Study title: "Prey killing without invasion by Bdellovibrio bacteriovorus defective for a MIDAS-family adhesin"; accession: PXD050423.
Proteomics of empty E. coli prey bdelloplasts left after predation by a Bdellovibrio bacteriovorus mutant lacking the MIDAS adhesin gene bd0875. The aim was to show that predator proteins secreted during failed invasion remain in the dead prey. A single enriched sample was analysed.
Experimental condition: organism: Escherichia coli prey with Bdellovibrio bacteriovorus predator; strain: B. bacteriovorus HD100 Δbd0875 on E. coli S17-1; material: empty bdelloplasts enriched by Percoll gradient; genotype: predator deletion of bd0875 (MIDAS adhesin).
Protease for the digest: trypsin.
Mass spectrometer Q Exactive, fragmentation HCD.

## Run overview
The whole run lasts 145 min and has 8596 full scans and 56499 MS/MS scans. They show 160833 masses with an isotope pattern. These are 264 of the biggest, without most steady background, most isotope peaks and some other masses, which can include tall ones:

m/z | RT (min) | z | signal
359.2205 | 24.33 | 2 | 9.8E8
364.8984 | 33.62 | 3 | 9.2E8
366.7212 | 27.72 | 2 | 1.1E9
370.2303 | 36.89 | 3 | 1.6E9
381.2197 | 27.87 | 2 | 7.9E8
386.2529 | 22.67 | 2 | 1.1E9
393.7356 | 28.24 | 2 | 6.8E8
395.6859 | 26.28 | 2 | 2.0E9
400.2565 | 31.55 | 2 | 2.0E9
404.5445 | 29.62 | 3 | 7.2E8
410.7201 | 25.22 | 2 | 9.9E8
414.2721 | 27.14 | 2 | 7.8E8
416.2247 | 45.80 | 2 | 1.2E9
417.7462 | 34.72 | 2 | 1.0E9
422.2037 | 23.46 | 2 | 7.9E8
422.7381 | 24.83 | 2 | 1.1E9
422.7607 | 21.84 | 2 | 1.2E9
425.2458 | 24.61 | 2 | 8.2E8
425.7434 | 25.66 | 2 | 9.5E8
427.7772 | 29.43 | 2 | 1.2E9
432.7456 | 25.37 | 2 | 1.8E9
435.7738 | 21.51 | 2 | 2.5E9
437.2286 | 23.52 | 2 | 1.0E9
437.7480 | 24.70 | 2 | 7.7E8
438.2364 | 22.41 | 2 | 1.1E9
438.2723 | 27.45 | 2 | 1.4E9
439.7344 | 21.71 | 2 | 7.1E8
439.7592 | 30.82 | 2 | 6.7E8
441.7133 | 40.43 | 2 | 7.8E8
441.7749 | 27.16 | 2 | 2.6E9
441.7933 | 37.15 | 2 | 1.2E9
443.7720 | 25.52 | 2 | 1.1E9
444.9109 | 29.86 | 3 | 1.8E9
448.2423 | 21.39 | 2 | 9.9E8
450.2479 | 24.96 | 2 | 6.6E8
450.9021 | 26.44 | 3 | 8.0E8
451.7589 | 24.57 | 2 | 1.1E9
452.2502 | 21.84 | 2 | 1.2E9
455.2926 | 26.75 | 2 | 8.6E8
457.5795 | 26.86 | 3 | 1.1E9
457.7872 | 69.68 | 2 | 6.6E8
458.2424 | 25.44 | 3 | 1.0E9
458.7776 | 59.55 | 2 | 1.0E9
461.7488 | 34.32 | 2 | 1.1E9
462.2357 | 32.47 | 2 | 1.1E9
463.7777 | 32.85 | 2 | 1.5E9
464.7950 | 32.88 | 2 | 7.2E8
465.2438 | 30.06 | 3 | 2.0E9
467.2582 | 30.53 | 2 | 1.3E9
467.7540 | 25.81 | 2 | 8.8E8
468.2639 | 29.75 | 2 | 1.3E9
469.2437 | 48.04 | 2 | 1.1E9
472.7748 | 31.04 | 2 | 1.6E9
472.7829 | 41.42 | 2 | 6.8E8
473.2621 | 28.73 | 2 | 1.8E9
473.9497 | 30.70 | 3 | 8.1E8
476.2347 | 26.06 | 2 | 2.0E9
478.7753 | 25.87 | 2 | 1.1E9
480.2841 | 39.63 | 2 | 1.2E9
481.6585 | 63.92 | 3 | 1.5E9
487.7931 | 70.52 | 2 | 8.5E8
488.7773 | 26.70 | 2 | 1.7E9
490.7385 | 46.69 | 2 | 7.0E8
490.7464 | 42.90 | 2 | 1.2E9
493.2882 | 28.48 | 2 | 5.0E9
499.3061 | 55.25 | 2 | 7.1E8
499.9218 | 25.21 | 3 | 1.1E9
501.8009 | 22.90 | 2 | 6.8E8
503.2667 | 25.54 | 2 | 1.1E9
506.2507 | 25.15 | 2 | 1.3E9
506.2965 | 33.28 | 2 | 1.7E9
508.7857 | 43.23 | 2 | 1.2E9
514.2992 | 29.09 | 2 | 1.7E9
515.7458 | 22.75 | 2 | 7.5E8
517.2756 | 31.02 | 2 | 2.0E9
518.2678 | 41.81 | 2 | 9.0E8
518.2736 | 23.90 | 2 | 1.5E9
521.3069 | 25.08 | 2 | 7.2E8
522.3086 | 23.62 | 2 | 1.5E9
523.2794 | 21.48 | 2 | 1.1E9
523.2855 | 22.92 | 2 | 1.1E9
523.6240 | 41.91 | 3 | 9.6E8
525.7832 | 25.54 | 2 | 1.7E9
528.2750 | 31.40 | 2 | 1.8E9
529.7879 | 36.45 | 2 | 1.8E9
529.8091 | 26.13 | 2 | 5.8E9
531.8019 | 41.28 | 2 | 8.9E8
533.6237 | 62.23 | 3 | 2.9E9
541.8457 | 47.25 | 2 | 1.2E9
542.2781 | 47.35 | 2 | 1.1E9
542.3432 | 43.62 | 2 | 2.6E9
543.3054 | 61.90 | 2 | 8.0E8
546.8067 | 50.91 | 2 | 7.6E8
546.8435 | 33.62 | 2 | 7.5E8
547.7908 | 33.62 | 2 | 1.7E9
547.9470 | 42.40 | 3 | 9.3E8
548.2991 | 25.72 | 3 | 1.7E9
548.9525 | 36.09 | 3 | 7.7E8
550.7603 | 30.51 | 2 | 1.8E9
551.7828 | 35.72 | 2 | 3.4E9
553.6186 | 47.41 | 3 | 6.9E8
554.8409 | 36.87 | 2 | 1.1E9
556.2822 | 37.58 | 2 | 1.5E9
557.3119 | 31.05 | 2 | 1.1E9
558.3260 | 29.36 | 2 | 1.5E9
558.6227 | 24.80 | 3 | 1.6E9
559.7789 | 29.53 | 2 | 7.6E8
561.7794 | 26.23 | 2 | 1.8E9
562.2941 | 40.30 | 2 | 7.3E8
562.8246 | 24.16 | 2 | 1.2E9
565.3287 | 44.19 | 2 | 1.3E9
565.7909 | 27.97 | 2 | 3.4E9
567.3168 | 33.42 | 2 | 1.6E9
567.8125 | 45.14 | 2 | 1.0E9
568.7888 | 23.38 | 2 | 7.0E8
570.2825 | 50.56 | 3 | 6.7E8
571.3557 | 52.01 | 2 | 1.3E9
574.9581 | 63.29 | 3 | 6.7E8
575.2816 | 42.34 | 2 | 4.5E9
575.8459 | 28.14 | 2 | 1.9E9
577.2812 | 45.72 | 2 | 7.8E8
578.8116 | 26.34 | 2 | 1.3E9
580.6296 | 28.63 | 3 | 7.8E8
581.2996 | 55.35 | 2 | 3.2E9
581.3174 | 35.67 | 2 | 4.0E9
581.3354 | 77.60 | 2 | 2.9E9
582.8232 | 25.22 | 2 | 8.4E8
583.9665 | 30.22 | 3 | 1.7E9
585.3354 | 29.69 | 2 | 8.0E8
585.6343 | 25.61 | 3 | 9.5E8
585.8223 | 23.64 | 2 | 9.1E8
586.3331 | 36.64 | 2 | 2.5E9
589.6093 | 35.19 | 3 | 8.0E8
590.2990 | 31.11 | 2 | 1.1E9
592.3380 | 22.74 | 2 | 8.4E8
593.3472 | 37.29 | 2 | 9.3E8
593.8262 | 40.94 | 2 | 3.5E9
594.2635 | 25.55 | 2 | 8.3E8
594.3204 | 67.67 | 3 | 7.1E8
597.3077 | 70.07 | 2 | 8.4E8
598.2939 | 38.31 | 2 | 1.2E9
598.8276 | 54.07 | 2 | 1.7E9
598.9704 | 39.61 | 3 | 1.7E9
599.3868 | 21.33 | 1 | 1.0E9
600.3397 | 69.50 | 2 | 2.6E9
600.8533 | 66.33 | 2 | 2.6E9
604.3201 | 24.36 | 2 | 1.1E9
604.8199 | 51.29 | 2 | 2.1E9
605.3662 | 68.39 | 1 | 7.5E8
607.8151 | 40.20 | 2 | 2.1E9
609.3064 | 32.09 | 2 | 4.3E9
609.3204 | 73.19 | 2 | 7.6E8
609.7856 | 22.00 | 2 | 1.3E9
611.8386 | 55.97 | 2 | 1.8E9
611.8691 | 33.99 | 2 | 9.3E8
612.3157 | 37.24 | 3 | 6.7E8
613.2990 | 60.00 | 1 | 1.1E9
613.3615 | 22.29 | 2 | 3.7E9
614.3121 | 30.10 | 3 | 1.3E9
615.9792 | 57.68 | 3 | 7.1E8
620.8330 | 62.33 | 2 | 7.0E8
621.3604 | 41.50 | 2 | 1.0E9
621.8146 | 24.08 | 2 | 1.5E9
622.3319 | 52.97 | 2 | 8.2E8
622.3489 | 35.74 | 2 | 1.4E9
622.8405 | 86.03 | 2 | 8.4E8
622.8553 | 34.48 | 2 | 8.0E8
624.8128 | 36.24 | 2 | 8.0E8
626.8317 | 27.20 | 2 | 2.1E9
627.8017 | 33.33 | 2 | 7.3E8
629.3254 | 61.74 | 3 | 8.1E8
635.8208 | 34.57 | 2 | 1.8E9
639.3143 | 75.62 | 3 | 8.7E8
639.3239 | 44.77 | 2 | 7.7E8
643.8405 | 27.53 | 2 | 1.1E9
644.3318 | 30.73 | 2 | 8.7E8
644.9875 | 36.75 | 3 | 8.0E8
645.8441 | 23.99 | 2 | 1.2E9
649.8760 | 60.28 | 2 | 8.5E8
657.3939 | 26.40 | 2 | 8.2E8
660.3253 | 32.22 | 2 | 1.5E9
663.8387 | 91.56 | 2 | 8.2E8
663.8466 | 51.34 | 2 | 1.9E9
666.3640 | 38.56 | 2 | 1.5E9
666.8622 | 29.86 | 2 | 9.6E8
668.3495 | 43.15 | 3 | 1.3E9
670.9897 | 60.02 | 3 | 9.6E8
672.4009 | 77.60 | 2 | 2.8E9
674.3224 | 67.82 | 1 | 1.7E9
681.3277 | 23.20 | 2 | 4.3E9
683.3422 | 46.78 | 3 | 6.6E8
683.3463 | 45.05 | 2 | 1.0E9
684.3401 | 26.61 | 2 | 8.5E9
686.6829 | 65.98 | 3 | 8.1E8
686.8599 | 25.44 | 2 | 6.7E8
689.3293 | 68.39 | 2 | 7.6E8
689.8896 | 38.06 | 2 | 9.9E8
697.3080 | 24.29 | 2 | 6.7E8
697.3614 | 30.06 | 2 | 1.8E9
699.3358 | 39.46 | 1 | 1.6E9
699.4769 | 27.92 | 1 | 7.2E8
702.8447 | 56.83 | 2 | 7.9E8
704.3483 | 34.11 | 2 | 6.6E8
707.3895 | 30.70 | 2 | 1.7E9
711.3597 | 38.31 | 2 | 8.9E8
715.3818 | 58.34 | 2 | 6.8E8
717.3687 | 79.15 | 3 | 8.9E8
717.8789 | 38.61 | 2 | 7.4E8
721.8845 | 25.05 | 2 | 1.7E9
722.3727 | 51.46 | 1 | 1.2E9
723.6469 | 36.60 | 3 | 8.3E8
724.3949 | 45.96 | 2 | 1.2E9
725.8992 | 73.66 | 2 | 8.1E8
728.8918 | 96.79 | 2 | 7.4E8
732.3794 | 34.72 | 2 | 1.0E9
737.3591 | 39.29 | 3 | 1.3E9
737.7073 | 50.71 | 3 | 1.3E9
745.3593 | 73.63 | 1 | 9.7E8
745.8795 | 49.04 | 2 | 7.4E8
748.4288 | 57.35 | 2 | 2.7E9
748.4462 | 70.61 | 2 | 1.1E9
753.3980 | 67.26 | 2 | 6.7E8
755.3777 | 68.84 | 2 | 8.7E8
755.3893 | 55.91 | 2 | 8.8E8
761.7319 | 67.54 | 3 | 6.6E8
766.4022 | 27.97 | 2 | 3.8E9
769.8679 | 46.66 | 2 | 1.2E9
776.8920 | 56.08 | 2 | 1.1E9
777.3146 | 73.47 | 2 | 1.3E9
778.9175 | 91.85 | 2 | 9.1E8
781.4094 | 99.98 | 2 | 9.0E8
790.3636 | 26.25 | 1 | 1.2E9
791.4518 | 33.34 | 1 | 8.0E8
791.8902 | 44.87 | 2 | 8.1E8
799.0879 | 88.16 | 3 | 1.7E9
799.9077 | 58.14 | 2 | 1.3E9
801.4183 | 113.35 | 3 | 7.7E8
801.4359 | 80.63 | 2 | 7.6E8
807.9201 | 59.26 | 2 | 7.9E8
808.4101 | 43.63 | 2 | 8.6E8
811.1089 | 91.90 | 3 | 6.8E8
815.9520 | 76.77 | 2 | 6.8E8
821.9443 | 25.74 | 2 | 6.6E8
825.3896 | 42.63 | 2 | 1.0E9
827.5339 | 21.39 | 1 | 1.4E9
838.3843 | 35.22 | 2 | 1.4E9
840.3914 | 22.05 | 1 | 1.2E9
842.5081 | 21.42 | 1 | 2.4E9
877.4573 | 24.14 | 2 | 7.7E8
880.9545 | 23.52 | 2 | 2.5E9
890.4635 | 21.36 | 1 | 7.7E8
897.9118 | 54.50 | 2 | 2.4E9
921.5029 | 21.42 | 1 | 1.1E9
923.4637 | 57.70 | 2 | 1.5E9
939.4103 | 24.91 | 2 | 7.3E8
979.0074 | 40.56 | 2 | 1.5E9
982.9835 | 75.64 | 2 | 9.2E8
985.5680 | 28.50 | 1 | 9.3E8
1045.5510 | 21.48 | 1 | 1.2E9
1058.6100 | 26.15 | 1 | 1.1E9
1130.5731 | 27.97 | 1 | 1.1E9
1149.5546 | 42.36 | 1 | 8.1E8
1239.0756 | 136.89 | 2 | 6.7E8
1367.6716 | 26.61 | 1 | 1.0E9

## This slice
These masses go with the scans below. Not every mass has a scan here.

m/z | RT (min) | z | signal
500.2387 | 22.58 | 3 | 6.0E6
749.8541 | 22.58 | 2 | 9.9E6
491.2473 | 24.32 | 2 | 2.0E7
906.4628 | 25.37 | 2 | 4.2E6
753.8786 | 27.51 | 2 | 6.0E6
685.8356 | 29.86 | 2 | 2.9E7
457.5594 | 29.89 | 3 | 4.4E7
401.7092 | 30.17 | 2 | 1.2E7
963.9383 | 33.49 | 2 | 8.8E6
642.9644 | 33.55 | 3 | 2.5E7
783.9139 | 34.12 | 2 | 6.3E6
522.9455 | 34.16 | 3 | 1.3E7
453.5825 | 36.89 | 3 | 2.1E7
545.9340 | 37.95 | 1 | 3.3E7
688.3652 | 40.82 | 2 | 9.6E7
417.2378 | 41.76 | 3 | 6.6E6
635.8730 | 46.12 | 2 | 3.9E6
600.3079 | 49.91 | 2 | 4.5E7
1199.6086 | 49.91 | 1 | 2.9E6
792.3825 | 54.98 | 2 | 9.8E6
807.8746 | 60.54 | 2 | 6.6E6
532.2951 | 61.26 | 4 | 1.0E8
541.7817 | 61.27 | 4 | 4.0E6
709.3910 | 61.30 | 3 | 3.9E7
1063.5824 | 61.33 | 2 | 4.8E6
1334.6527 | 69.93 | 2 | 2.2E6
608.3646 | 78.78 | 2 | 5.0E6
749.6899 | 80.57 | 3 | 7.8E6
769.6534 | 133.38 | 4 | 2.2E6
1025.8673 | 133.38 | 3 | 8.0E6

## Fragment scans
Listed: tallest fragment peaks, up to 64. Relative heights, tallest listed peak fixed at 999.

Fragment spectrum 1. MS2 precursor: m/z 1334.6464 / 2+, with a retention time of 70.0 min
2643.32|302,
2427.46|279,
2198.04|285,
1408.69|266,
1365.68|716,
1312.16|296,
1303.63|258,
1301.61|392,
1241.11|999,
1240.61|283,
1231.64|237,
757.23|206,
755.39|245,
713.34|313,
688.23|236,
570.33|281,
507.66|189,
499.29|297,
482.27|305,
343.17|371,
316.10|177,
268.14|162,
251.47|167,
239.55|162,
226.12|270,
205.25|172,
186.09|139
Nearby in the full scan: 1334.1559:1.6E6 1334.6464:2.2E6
Labelled peaks: 499.29 = y4, 570.33 = y5, 1365.68 = y12, 1240.61 = y21^2, 343.17 = b3, 1301.61 = b11, 482.27 = y4-17, 1241.11 = y21^2 13C
Match: ADRQPEFTQIDVETSFMTAPQVR picked at isotope +2 (prob. 60%)

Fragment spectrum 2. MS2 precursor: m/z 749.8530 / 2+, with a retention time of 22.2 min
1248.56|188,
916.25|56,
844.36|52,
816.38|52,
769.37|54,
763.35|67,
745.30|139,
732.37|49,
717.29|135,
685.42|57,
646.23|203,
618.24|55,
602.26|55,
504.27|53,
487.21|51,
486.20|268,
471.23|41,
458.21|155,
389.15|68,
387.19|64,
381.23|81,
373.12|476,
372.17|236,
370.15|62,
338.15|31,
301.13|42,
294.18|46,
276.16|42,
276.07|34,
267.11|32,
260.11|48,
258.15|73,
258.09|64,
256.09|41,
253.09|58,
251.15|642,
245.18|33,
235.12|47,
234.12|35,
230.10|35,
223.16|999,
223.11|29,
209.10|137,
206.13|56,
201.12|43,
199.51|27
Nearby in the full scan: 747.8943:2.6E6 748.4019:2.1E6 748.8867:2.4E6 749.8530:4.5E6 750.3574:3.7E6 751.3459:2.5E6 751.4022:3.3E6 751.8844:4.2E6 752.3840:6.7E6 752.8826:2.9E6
Labelled peaks: 276.16 = y2, 504.27 = y4, 763.35 = y6, 1248.56 = y10, 251.15 = b2, 258.15 = y2-18, 387.19 = y3-18, 223.16 = a2, 230.10 = PC(cam)-28 internal, 258.09 = PC(cam) internal, 260.11 = C(cam)V internal, 276.07 = C(cam)D internal, 373.12 = PC(cam)D internal, 389.15 = C(cam)DI internal, 646.23 = PC(cam)DIC(cam) internal, 745.30 = PC(cam)DIC(cam)V internal
Match: HLPC(cam)DIC(cam)VVEEK (prob. 90%)

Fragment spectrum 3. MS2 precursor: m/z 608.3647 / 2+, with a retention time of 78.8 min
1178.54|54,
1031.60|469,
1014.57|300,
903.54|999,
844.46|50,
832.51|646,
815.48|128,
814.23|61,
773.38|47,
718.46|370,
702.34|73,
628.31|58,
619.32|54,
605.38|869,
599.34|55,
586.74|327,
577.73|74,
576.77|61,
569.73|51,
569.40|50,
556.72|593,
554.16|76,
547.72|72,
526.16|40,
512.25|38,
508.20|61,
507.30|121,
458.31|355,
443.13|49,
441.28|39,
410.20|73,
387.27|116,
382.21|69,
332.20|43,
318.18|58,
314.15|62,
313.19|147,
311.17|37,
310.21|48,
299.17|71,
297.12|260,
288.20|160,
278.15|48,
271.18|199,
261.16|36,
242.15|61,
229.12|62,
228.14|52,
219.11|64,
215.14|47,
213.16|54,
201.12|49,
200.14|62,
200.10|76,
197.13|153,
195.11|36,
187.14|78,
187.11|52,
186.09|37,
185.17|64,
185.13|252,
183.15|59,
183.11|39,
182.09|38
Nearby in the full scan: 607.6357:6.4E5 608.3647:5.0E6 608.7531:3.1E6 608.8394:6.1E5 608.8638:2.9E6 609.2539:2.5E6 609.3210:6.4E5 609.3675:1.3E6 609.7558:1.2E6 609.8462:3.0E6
Labelled peaks: 288.20 = y2, 387.27 = y3, 458.31 = y4, 605.38 = y5, 718.46 = y6, 832.51 = y7, 903.54 = y8, 1031.60 = y9, 185.13 = b2, 313.19 = b3, 271.18 = y2-17, 441.28 = y4-17, 815.48 = y7-17, 1014.57 = y9-17, 185.17 = VL-28 internal, 186.09 = AN internal, 200.10 = QA internal, 200.14 = NL-28 internal, 213.16 = VL internal, 219.11 = FA internal, 228.14 = NL internal, 242.15 = LQ internal, 261.16 = LF internal, 299.17 = ANL internal, 314.15 = QAN internal, 318.18 = FAV internal, 332.20 = LFA internal
Match: ALQANLFAVLR (prob. 99%)

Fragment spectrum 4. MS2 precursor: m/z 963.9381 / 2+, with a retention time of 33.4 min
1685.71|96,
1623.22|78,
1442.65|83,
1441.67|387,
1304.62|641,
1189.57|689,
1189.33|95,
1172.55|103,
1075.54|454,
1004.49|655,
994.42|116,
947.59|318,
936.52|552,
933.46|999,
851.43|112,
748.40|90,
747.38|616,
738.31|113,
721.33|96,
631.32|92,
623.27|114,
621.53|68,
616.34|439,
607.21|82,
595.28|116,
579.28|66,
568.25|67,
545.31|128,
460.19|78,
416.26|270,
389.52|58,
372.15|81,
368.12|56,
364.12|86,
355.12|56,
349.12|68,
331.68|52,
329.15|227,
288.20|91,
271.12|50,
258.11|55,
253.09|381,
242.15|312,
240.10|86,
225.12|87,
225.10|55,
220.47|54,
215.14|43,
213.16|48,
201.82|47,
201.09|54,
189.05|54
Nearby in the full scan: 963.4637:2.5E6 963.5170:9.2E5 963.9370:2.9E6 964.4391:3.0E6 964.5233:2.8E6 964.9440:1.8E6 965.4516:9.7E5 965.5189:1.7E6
Labelled peaks: 288.20 = y2, 416.26 = y3, 545.31 = y4, 616.34 = y5, 747.38 = y6, 933.46 = y7, 1004.49 = y8, 1075.54 = y9, 1189.57 = y10, 595.28 = y10^2, 1304.62 = y11, 1441.67 = y12, 721.33 = y12^2, 1685.71 = y14, 242.15 = b2, 623.27 = b5, 738.31 = b6, 994.42 = b9, 1172.55 = y10-17, 225.12 = b2-17, 201.09 = AE internal, 240.10 = QE-18 internal, 253.09 = DH internal, 258.11 = QE internal, 329.15 = AEQ internal, 368.12 = DHD internal, 372.15 = DNAA internal
Match: LQEDHDNAAWMAEQLR (prob. 90%)

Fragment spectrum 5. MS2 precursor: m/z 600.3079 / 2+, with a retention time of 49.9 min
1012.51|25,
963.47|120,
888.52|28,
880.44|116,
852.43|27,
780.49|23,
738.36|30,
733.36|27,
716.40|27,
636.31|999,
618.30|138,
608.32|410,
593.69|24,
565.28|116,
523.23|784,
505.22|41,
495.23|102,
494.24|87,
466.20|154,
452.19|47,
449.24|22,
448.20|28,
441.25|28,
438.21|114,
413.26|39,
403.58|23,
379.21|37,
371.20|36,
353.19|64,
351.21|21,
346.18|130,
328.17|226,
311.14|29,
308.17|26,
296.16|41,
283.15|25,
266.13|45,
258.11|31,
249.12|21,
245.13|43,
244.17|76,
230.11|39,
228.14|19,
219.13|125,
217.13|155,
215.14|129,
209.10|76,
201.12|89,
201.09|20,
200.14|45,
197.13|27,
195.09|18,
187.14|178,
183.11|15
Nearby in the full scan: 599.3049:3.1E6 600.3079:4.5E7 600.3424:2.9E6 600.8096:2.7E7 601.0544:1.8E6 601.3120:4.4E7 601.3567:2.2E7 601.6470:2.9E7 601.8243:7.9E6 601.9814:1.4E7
Labelled peaks: 219.13 = y2, 258.11 = b3, 466.20 = b5, 523.23 = b6, 636.31 = b7, 733.36 = b8, 880.44 = b9, 201.12 = y2-18, 449.24 = y4-18, 716.40 = y7-18, 448.20 = b5-18, 505.22 = b6-18, 618.30 = b7-18, 963.47 = b10-18, 230.11 = a3, 438.21 = a5, 495.23 = a6, 608.32 = a7, 852.43 = a9, 187.14 = TL-28 internal, 195.09 = HG internal, 197.13 = TL-18 internal, 209.10 = AH internal, 215.14 = TL internal, 217.13 = PF-28 internal, 245.13 = PF internal, 249.12 = FT internal, 266.13 = AHG internal, 308.17 = HGI internal, 328.17 = PFT-18 internal, 346.18 = PFT internal, 379.21 = AHGI internal
Match: AADAHGIPFTLS (prob. 99%)

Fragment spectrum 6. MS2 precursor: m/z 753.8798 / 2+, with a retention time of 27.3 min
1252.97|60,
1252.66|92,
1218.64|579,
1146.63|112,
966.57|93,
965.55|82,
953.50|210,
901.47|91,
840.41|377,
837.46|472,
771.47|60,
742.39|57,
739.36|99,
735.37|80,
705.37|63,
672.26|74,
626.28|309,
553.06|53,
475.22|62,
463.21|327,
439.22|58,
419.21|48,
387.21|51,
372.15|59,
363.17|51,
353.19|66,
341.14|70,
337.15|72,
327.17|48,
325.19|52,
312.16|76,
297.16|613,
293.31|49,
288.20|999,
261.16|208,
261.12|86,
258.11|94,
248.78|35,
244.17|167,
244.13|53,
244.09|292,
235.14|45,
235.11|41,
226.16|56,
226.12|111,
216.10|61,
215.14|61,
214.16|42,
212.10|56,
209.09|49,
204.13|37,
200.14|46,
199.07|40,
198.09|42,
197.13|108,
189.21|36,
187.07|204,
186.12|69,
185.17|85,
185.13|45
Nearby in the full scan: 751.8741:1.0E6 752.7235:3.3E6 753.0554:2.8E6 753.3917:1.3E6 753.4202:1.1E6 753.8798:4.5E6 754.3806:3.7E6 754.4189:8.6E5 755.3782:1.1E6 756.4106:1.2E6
Labelled peaks: 261.16 = y2, 463.21 = y4, 626.28 = y5, 739.36 = y6, 840.41 = y7, 953.50 = y8, 187.07 = b2, 258.11 = b3, 244.13 = y2-17, 337.15 = b4-18, 226.12 = GAP internal, 297.16 = PAQ internal
Match: EGAPAQITLYSDNK (prob. 99%)

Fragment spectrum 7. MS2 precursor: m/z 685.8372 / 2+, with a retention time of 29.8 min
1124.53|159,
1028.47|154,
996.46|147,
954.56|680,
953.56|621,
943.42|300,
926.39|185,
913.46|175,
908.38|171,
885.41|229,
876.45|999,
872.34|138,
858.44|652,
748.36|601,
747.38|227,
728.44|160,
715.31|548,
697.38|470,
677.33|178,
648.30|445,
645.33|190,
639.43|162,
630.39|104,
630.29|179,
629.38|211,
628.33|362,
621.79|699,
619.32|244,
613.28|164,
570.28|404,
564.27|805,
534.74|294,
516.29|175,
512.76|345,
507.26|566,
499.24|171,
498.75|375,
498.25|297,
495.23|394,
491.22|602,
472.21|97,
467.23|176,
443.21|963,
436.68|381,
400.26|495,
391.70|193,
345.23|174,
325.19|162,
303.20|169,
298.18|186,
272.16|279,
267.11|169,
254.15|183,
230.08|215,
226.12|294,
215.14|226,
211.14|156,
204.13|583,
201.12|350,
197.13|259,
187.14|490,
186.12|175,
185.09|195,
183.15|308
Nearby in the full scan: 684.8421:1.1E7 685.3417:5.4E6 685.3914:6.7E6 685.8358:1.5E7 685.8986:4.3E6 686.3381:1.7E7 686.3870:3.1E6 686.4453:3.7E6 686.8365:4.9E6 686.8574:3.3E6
Labelled peaks: 204.13 = y2, 303.20 = y3, 400.26 = y4, 876.45 = y8, 507.26 = y9^2, 628.33 = y11^2, 872.34 = b7, 436.68 = b7^2, 534.74 = b9^2, 186.12 = y2-18, 648.30 = y6-18, 858.44 = y8-18, 498.25 = y9-18^2, 498.75 = y9-17^2, 1124.53 = y10-18, 619.32 = y11-18^2, 201.12 = a2, 677.33 = p-17^2, 254.15 = PVG internal
Match: DLEHPIEVPVGK and a calcium ion in place of two protons (+37.947 Da), position not fixed by the fragments (prob. 90%)

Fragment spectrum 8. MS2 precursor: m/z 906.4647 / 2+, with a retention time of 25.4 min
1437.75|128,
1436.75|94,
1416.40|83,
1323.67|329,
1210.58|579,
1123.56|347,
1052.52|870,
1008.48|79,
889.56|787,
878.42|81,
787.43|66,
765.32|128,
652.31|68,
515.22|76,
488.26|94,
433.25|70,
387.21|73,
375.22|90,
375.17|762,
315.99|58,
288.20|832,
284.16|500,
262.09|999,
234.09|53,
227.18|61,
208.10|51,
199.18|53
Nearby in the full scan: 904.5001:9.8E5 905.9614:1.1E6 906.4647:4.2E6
Labelled peaks: 288.20 = y2, 1052.52 = y9, 1123.56 = y10, 1210.58 = y11, 1323.67 = y12, 1436.75 = y13, 262.09 = b2, 375.17 = b3, 488.26 = b4, 652.31 = y5-17, 234.09 = a2, 199.18 = II-28 internal, 227.18 = II internal, 387.21 = C(cam)II internal, 1437.75 = y13 13C
Match: TC(cam)IILSAPASQHEDLR picked at isotope +1 (prob. 90%)

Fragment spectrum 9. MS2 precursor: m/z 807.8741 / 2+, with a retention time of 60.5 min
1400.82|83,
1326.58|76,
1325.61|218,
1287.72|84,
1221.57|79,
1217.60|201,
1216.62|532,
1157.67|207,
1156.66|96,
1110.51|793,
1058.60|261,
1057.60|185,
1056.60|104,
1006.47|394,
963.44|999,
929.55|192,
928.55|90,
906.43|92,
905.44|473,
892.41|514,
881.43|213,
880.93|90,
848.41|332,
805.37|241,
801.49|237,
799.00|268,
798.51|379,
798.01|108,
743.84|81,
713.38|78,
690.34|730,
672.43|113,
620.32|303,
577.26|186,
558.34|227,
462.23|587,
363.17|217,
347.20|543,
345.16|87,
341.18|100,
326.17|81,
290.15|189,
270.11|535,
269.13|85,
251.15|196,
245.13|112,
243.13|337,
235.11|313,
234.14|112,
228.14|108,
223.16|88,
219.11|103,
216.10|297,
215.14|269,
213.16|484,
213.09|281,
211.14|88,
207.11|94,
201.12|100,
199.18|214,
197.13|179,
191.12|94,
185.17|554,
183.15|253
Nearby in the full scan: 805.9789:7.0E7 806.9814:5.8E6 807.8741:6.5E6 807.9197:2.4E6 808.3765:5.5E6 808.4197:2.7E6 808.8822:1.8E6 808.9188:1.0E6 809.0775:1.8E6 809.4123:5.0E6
Labelled peaks: 347.20 = y3, 462.23 = y4, 577.26 = y5, 690.34 = y6, 805.37 = y7, 892.41 = y8, 963.44 = y9, 1110.51 = y10, 1325.61 = y12, 290.15 = b3, 345.16 = FSQ-18 internal, 363.17 = FSQ internal
Match: AAFSQFASDLDDATR (prob. 99%)

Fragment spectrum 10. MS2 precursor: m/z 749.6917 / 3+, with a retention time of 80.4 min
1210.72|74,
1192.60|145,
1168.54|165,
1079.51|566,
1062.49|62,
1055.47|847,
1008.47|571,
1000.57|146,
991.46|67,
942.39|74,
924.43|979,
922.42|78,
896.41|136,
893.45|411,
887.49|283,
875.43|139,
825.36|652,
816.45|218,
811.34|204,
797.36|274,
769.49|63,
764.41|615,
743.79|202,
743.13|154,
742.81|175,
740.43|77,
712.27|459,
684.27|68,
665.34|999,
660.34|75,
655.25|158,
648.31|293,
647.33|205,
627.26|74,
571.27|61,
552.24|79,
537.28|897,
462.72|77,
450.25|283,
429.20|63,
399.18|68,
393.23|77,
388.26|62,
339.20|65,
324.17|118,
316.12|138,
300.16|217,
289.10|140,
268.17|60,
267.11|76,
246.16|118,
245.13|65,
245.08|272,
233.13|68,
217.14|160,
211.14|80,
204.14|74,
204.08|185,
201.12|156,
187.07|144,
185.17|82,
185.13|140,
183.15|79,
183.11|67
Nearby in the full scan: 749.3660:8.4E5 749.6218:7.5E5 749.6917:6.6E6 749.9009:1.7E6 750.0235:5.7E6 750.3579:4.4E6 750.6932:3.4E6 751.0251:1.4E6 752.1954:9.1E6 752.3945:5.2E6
Labelled peaks: 246.16 = y2, 393.23 = y3, 450.25 = y4, 537.28 = y5, 665.34 = y6, 764.41 = y7, 893.45 = y8, 1008.47 = y9, 1079.51 = y10, 1192.60 = y11, 655.25 = b5, 712.27 = b6, 825.36 = b7, 924.43 = b8, 462.72 = b8^2, 1055.47 = b9, 1168.54 = b10, 647.33 = y6-18, 648.31 = y6-17, 324.17 = y6-18^2, 875.43 = y8-18, 1062.49 = y10-17, 627.26 = a5, 684.27 = a6, 797.36 = a7, 185.13 = IA internal, 187.07 = AD internal, 217.14 = MI-28 internal, 245.08 = DE internal, 245.13 = MI internal, 267.11 = EH internal, 300.16 = IAD internal, 316.12 = ADE internal, 429.20 = IADE internal
Match: LC(cam)DEHGIVMIADEVQSGFAR (prob. 99%)

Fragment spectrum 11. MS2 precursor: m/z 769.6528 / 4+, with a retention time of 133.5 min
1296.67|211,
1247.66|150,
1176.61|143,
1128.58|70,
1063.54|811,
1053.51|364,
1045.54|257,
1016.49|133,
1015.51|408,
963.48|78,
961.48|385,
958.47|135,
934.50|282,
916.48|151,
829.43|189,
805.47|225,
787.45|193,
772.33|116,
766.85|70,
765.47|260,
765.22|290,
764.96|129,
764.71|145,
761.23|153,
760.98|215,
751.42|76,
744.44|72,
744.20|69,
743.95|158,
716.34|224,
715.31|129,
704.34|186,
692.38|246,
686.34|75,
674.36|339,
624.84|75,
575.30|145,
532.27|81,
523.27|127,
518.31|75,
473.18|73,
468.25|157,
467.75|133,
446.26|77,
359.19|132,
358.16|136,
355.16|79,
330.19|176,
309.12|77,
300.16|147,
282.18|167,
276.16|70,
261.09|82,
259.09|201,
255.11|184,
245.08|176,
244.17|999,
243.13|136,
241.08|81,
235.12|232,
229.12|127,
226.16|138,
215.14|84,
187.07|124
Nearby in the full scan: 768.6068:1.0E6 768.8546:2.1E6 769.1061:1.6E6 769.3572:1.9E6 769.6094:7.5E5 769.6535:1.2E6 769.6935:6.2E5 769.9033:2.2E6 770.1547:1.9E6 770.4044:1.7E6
Labelled peaks: 244.17 = y2, 359.19 = y3, 716.34 = y6, 829.43 = y7, 958.47 = y8, 1015.51 = y9, 1128.58 = y10, 1296.67 = y12, 235.12 = b2, 518.31 = b5, 692.38 = b7, 805.47 = b8, 934.50 = b9, 467.75 = b9^2, 1063.54 = b10, 532.27 = b10^2, 1176.61 = b11, 1247.66 = b12, 226.16 = y2-18, 330.19 = b3-18, 674.36 = b7-18, 787.45 = b8-18, 916.48 = b9-18, 1045.54 = b10-18, 523.27 = b10-18^2, 187.07 = GE internal, 215.14 = LE-28 internal, 229.12 = ID internal, 241.08 = EE-18 internal, 243.13 = LE internal, 245.08 = DE internal, 259.09 = EE internal, 282.18 = PLA internal, 300.16 = IGE internal, 358.16 = EID internal, 468.25 = PAIGE internal, 473.18 = DELD internal
Match: HPLAVSSLEELANGTFLPAIGEIDELDPK (prob. 99%)

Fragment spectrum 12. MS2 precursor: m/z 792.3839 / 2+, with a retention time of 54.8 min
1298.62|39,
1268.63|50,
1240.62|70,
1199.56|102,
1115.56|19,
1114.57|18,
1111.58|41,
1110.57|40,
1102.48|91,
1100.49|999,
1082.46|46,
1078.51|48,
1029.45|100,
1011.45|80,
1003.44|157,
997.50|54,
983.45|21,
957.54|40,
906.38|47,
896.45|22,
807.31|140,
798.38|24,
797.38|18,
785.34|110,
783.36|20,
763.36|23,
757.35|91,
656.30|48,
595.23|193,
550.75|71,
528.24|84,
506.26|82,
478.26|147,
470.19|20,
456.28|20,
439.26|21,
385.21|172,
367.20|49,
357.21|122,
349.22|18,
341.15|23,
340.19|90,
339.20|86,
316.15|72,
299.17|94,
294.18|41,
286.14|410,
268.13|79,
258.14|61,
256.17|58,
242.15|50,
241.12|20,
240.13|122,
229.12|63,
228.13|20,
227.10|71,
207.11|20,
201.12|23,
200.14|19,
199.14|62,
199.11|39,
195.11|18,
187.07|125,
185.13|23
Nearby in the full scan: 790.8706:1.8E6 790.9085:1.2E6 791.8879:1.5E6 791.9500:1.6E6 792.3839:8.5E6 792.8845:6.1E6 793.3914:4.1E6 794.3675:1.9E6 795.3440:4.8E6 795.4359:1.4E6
Labelled peaks: 316.15 = y3, 595.23 = y5, 807.31 = y7, 906.38 = y8, 1003.44 = y9, 1100.49 = y10, 1199.56 = y11, 1298.62 = y12, 187.07 = b2, 286.14 = b3, 385.21 = b4, 1268.63 = b12, 268.13 = b3-18, 367.20 = b4-18, 258.14 = a3, 357.21 = a4, 1240.62 = a12, 195.11 = PP internal, 199.11 = PE-28 internal, 199.14 = VV internal, 227.10 = PE internal, 256.17 = GVV internal, 294.18 = VPP internal, 341.15 = PDQ internal, 506.26 = PPVPD internal
Match: EGVVVPPVPDQEPEA with a sodium ion in place of a proton (+21.982 Da); the site is not settled (prob. 90%)

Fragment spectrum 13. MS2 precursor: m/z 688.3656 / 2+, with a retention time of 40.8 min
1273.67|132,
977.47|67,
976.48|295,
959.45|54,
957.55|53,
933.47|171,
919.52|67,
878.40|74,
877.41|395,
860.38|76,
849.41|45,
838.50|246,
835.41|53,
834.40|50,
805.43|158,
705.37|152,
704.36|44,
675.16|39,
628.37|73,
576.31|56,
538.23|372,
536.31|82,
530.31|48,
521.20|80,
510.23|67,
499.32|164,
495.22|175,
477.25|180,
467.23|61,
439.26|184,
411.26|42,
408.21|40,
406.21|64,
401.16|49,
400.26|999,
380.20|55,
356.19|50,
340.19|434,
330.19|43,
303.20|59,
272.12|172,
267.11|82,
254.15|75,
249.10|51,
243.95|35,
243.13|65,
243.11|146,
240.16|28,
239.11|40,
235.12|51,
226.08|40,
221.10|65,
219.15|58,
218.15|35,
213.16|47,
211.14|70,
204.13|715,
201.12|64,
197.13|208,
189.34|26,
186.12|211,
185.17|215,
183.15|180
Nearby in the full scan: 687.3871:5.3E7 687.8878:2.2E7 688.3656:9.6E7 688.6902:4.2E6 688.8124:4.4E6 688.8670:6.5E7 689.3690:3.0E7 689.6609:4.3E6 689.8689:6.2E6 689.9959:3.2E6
Relative to scan 7, this peptide measures about 5.06 Da heavier. The peaks in common include that scan's y2, y3 and y4. Shifted by that mass: that scan's b7 to 877.41.
Labelled peaks: 204.13 = y2, 303.20 = y3, 400.26 = y4, 499.32 = y5, 628.37 = y6, 838.50 = y8, 272.12 = b2, 538.23 = b4, 877.41 = b7, 976.48 = b8, 186.12 = y2-18, 957.55 = y9-18, 510.23 = a4, 849.41 = a7, 183.15 = PI-28 internal, 197.13 = VP internal, 211.14 = PI internal, 235.12 = HP internal, 239.11 = EH-28 internal, 243.13 = LE internal, 249.10 = EH-18 internal, 254.15 = PVG internal, 267.11 = EH internal, 340.19 = PIE internal, 380.20 = LEH internal, 439.26 = PIEV internal, 477.25 = LEHP internal, 536.31 = PIEVP internal
Match: (carb)-DLEHPIEVPVGK (prob. 80%)

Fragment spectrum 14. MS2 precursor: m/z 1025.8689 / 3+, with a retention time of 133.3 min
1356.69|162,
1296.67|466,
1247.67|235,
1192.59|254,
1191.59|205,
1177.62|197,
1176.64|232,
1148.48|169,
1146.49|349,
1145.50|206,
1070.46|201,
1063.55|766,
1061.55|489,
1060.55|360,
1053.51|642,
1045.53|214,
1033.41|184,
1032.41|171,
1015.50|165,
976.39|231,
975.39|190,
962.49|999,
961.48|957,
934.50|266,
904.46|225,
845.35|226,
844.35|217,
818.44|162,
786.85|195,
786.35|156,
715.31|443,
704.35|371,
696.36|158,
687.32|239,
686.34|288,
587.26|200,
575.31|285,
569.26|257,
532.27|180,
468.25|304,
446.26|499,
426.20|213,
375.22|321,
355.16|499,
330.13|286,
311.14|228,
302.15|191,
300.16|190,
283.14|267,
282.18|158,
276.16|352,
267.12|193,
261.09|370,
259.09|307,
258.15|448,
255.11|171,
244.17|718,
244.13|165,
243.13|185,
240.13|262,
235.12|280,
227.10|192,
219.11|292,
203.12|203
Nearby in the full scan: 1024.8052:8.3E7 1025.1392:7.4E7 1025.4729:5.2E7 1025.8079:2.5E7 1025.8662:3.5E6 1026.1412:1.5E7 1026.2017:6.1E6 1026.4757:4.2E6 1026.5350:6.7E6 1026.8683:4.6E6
Same neutral mass as scan 11, in a different charge state and at about the same time. Shared peaks include scan 11's b9, b10, b10^2, b11, b12, y2, y9 and y12.
Labelled peaks: 244.17 = y2, 1015.50 = y9, 1296.67 = y12, 235.12 = b2, 934.50 = b9, 1063.55 = b10, 532.27 = b10^2, 1176.64 = b11, 1247.67 = b12, 1045.53 = b10-18
Match: HPLAVSSLEELANGTFLPAIGEIDELDPK (prob. 90%)

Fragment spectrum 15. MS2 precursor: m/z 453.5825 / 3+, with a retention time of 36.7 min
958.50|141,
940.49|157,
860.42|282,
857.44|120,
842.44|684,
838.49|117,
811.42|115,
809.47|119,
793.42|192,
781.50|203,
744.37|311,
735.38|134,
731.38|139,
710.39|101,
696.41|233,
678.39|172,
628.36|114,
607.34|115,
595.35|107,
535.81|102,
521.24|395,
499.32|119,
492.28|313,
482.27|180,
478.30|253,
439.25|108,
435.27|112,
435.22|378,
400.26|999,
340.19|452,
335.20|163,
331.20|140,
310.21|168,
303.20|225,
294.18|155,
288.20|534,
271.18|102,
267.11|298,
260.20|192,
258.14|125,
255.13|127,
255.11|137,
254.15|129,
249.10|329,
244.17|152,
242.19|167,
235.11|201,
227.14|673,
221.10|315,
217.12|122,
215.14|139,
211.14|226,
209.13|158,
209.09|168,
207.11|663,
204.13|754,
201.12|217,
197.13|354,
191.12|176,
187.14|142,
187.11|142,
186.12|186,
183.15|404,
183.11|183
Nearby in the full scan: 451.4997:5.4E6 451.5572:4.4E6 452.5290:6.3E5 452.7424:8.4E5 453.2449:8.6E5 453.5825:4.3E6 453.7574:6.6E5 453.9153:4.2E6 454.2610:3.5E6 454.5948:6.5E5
Relative to scan 7, this peptide measures about 11.93 Da lighter. Recurring here: scan 7's y2, y3 and y4. Moved by the same mass: that scan's b7 to 860.42.
Labelled peaks: 204.13 = y2, 303.20 = y3, 400.26 = y4, 499.32 = y5, 628.36 = y6, 838.49 = y8, 255.13 = b2, 521.24 = b4, 731.38 = b6, 860.42 = b7, 186.12 = y2-18, 187.11 = y2-17, 227.14 = a2, 254.15 = PVG internal, 340.19 = PIE internal, 439.25 = PIEV internal
Match: (+26)-DLEHPIEVPVGK (prob. 85%)

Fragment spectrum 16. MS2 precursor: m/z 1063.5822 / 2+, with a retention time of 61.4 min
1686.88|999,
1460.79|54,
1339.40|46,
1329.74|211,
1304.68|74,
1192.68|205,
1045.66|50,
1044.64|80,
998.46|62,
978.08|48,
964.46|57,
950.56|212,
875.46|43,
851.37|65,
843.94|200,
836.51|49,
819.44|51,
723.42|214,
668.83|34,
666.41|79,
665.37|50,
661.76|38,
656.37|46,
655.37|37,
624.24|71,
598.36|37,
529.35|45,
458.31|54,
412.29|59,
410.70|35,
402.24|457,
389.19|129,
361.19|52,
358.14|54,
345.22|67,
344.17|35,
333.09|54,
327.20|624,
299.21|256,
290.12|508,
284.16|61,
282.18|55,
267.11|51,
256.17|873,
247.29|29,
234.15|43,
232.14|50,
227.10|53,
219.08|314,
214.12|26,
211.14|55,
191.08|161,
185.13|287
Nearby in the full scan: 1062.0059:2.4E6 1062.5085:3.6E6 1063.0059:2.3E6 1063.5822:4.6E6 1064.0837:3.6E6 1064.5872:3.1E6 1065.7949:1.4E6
Labelled peaks: 232.14 = y2, 345.22 = y3, 458.31 = y4, 529.35 = y5, 666.41 = y6, 723.42 = y7, 836.51 = y8, 950.56 = y9, 1192.68 = y11, 1329.74 = y12, 665.37 = y12^2, 1460.79 = y13, 1686.88 = y15, 843.94 = y15^2, 185.13 = b2, 256.17 = b3, 327.20 = b4, 656.37 = y12-18^2, 299.21 = a4, 211.14 = IP internal, 227.10 = PE internal, 267.11 = HE internal, 282.18 = AIP internal, 358.14 = PEM internal, 624.24 = PEMHE internal
Match: AIAAIPEMHELNIGHAIIGR (prob. 99%)

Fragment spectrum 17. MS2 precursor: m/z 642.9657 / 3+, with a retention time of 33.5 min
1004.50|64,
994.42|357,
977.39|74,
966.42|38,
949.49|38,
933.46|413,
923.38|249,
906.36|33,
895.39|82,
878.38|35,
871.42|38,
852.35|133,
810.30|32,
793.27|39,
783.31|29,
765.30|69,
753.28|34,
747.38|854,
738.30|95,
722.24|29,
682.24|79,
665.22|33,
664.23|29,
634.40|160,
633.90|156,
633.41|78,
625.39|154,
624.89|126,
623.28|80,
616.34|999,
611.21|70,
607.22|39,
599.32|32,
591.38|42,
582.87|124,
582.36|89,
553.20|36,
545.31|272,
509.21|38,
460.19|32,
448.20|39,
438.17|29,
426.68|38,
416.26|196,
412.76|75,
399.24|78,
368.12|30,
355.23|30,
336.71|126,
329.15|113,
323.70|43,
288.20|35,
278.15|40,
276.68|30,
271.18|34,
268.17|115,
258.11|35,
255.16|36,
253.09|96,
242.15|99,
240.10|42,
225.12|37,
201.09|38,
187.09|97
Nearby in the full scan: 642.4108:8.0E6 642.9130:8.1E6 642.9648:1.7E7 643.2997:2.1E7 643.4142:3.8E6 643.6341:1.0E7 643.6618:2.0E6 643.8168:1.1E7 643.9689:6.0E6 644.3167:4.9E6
The same neutral mass as scan 4, in a different charge state and at about the same time. Recurring here: that scan's b9, y2, y3, y4, y5, y6, y7 and y8.
Labelled peaks: 288.20 = y2, 416.26 = y3, 545.31 = y4, 616.34 = y5, 747.38 = y6, 933.46 = y7, 1004.50 = y8, 242.15 = b2, 623.28 = b5, 738.30 = b6, 852.35 = b7, 426.68 = b7^2, 923.38 = b8, 994.42 = b9, 271.18 = y2-17, 399.24 = y3-17, 599.32 = y5-17, 225.12 = b2-17, 906.36 = b8-17, 977.39 = b9-17, 895.39 = a8, 201.09 = AE internal, 240.10 = QE-18 internal, 253.09 = DH internal, 258.11 = QE internal, 329.15 = AEQ internal, 368.12 = DHD internal, 438.17 = HDNA internal, 460.19 = MAEQ internal
Match: LQEDHDNAAWMAEQLR (prob. 99%)

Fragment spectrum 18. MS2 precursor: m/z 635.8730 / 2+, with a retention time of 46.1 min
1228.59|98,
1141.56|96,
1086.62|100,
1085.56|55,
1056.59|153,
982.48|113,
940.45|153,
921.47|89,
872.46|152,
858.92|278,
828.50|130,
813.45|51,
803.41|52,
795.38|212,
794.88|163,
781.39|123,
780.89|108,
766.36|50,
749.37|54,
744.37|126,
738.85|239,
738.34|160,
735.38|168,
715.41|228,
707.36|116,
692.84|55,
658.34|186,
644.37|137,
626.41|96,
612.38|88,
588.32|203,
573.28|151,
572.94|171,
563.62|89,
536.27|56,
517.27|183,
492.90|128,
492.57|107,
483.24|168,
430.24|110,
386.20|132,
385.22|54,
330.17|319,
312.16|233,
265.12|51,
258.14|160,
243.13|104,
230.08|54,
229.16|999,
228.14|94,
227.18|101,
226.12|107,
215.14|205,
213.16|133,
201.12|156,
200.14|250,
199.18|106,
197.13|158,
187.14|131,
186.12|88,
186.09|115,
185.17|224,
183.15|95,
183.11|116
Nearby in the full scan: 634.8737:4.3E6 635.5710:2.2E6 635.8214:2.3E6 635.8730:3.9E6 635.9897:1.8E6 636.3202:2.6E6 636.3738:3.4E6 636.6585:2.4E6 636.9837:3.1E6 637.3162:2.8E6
Labelled peaks: 644.37 = y6, 715.41 = y7, 828.50 = y8, 215.14 = b2, 330.17 = b3, 258.14 = y2-17, 385.22 = y3-18, 386.20 = y3-17, 197.13 = b2-18, 312.16 = b3-18, 187.14 = a2
Match: LTDILAAGLQQK (prob. 90%)

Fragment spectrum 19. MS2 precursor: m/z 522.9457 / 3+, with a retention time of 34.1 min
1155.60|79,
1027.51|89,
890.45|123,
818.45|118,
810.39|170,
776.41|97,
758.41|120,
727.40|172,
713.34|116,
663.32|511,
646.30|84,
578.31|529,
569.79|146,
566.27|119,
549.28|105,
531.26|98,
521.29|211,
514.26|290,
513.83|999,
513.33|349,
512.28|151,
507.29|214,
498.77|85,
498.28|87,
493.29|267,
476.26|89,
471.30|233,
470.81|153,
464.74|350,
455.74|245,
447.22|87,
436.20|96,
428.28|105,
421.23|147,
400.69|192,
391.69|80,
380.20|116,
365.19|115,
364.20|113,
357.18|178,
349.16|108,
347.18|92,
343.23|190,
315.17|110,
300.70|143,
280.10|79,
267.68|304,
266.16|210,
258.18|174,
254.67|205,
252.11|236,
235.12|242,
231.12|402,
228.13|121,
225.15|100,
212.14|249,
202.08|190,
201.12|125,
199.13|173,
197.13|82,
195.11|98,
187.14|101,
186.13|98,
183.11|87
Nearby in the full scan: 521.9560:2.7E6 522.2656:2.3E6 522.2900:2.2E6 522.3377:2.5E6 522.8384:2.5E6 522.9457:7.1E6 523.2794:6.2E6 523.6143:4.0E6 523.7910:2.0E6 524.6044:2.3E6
Labelled peaks: 266.16 = b2, 380.20 = b3, 493.29 = b4, 727.40 = b6, 364.20 = b6^2, 421.23 = b7^2, 464.74 = b8^2, 521.29 = b9^2, 1155.60 = b10, 578.31 = b10^2, 476.26 = b4-17, 455.74 = b8-18^2, 512.28 = b9-18^2, 569.79 = b10-17^2, 315.17 = NSL internal, 349.16 = PHN internal, 365.19 = HNL internal, 436.20 = PHNS internal, 549.28 = PHNSL internal, 663.32 = PHNSLN internal
Match: KHNLPHNSLNFVF (prob. 99%)

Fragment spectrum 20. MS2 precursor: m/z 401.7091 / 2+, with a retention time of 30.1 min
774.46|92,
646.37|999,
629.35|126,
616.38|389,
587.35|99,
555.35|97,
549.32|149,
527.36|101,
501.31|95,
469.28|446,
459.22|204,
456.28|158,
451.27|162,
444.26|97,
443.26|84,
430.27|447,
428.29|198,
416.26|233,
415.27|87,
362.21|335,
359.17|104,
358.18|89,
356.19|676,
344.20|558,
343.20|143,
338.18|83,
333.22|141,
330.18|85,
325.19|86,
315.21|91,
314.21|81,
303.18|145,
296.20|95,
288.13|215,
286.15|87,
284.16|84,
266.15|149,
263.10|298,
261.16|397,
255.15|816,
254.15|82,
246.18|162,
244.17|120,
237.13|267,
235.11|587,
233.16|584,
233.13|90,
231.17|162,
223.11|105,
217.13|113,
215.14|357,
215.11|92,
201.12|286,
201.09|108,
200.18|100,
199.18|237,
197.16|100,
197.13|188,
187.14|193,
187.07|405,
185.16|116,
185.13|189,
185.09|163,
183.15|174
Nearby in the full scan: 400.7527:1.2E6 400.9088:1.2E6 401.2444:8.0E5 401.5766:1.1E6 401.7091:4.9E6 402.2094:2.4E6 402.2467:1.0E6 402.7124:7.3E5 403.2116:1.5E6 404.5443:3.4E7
Labelled peaks: 255.15 = y2, 356.19 = y3, 469.28 = y4, 187.07 = b2, 237.13 = y2-18, 338.18 = y3-18, 451.27 = y4-18
Match: ADFLTVH (prob. 95%)

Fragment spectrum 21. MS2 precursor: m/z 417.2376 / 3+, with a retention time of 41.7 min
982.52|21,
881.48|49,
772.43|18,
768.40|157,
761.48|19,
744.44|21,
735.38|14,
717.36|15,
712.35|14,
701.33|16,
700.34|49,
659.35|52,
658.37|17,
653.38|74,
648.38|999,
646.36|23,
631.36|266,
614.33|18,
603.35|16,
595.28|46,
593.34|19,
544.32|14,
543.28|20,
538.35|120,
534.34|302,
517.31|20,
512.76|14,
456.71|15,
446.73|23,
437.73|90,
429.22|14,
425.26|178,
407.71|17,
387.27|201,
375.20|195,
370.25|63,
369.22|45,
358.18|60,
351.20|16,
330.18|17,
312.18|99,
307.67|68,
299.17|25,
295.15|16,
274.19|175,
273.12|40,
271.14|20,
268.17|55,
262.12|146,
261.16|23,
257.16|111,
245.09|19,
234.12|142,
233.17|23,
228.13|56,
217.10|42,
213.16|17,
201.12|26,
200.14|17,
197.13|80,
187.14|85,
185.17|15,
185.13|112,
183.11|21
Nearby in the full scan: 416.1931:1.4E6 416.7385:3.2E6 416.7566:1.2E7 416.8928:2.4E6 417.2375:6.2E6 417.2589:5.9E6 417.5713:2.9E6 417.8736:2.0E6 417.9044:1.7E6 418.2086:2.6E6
Labelled peaks: 312.18 = y2, 425.26 = y3, 538.35 = y4, 653.38 = y5, 768.40 = y6, 881.48 = y7, 982.52 = y8, 197.13 = b2, 268.17 = b3, 369.22 = b4, 712.35 = b7, 295.15 = y2-17, 261.16 = y4-17^2, 351.20 = b4-18
Match: PVATLDDILHR (prob. 98%)

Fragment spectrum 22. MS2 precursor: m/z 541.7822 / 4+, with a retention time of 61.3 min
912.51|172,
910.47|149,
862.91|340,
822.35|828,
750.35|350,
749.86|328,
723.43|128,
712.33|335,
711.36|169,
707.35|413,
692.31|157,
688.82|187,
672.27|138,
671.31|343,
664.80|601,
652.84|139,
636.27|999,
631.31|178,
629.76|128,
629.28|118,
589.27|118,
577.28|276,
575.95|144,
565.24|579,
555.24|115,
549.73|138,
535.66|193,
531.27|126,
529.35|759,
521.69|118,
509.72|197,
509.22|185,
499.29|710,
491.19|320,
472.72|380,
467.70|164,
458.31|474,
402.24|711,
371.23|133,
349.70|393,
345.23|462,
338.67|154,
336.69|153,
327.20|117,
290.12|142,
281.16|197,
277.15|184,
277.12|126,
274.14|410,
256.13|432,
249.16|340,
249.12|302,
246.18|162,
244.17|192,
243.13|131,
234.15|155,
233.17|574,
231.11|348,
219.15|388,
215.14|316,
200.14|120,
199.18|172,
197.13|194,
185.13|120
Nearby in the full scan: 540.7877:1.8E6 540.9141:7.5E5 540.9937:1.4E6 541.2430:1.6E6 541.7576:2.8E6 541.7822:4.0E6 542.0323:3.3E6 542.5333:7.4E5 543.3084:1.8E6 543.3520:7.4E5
Labelled peaks: 345.23 = y3, 458.31 = y4, 529.35 = y5, 723.43 = y7, 862.91 = y15^2, 185.13 = b2, 327.20 = b4, 664.80 = b12^2, 749.86 = b14^2, 750.35 = b14^2 13C
Match: AIAAIPEMHELNIGHAIIGR and a calcium ion in place of two protons (+37.947 Da), position not fixed by the fragments (prob. 40%)

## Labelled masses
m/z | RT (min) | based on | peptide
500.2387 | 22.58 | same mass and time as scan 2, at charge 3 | HLPC(cam)DIC(cam)VVEEK
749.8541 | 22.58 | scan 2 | HLPC(cam)DIC(cam)VVEEK
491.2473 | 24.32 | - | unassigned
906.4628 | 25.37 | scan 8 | TC(cam)IILSAPASQHEDLR picked at isotope +1
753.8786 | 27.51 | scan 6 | EGAPAQITLYSDNK
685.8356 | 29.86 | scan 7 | DLEHPIEVPVGK plus a calcium ion in place of two protons (+37.947 Da), site not determined
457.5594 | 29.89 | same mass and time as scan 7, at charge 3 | DLEHPIEVPVGK and a calcium ion in place of two protons (+37.947 Da), position not fixed by the fragments
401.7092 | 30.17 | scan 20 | ADFLTVH
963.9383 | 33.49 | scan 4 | LQEDHDNAAWMAEQLR
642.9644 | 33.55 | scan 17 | LQEDHDNAAWMAEQLR
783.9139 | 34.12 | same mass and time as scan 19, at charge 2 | KHNLPHNSLNFVF
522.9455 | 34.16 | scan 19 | KHNLPHNSLNFVF
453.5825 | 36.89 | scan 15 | (+26)-DLEHPIEVPVGK
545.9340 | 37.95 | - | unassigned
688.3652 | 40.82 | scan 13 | (carb)-DLEHPIEVPVGK (uncertain)
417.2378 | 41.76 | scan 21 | PVATLDDILHR
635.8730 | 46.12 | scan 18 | LTDILAAGLQQK
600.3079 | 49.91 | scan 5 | AADAHGIPFTLS
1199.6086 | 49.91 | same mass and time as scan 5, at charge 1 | AADAHGIPFTLS
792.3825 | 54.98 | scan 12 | EGVVVPPVPDQEPEA with a sodium ion in place of a proton (+21.982 Da) (unlocalised)
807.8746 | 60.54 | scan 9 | AAFSQFASDLDDATR
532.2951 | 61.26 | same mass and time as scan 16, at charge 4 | AIAAIPEMHELNIGHAIIGR
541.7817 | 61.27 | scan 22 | AIAAIPEMHELNIGHAIIGR plus a calcium ion in place of two protons (+37.947 Da), site not determined (only a guess)
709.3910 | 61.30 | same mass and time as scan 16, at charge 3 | AIAAIPEMHELNIGHAIIGR
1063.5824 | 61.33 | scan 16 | AIAAIPEMHELNIGHAIIGR
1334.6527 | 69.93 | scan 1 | ADRQPEFTQIDVETSFMTAPQVR picked at isotope +2 (uncertain)
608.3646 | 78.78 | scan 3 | ALQANLFAVLR
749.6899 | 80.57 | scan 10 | LC(cam)DEHGIVMIADEVQSGFAR
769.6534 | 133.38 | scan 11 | HPLAVSSLEELANGTFLPAIGEIDELDPK
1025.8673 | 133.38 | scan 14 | HPLAVSSLEELANGTFLPAIGEIDELDPK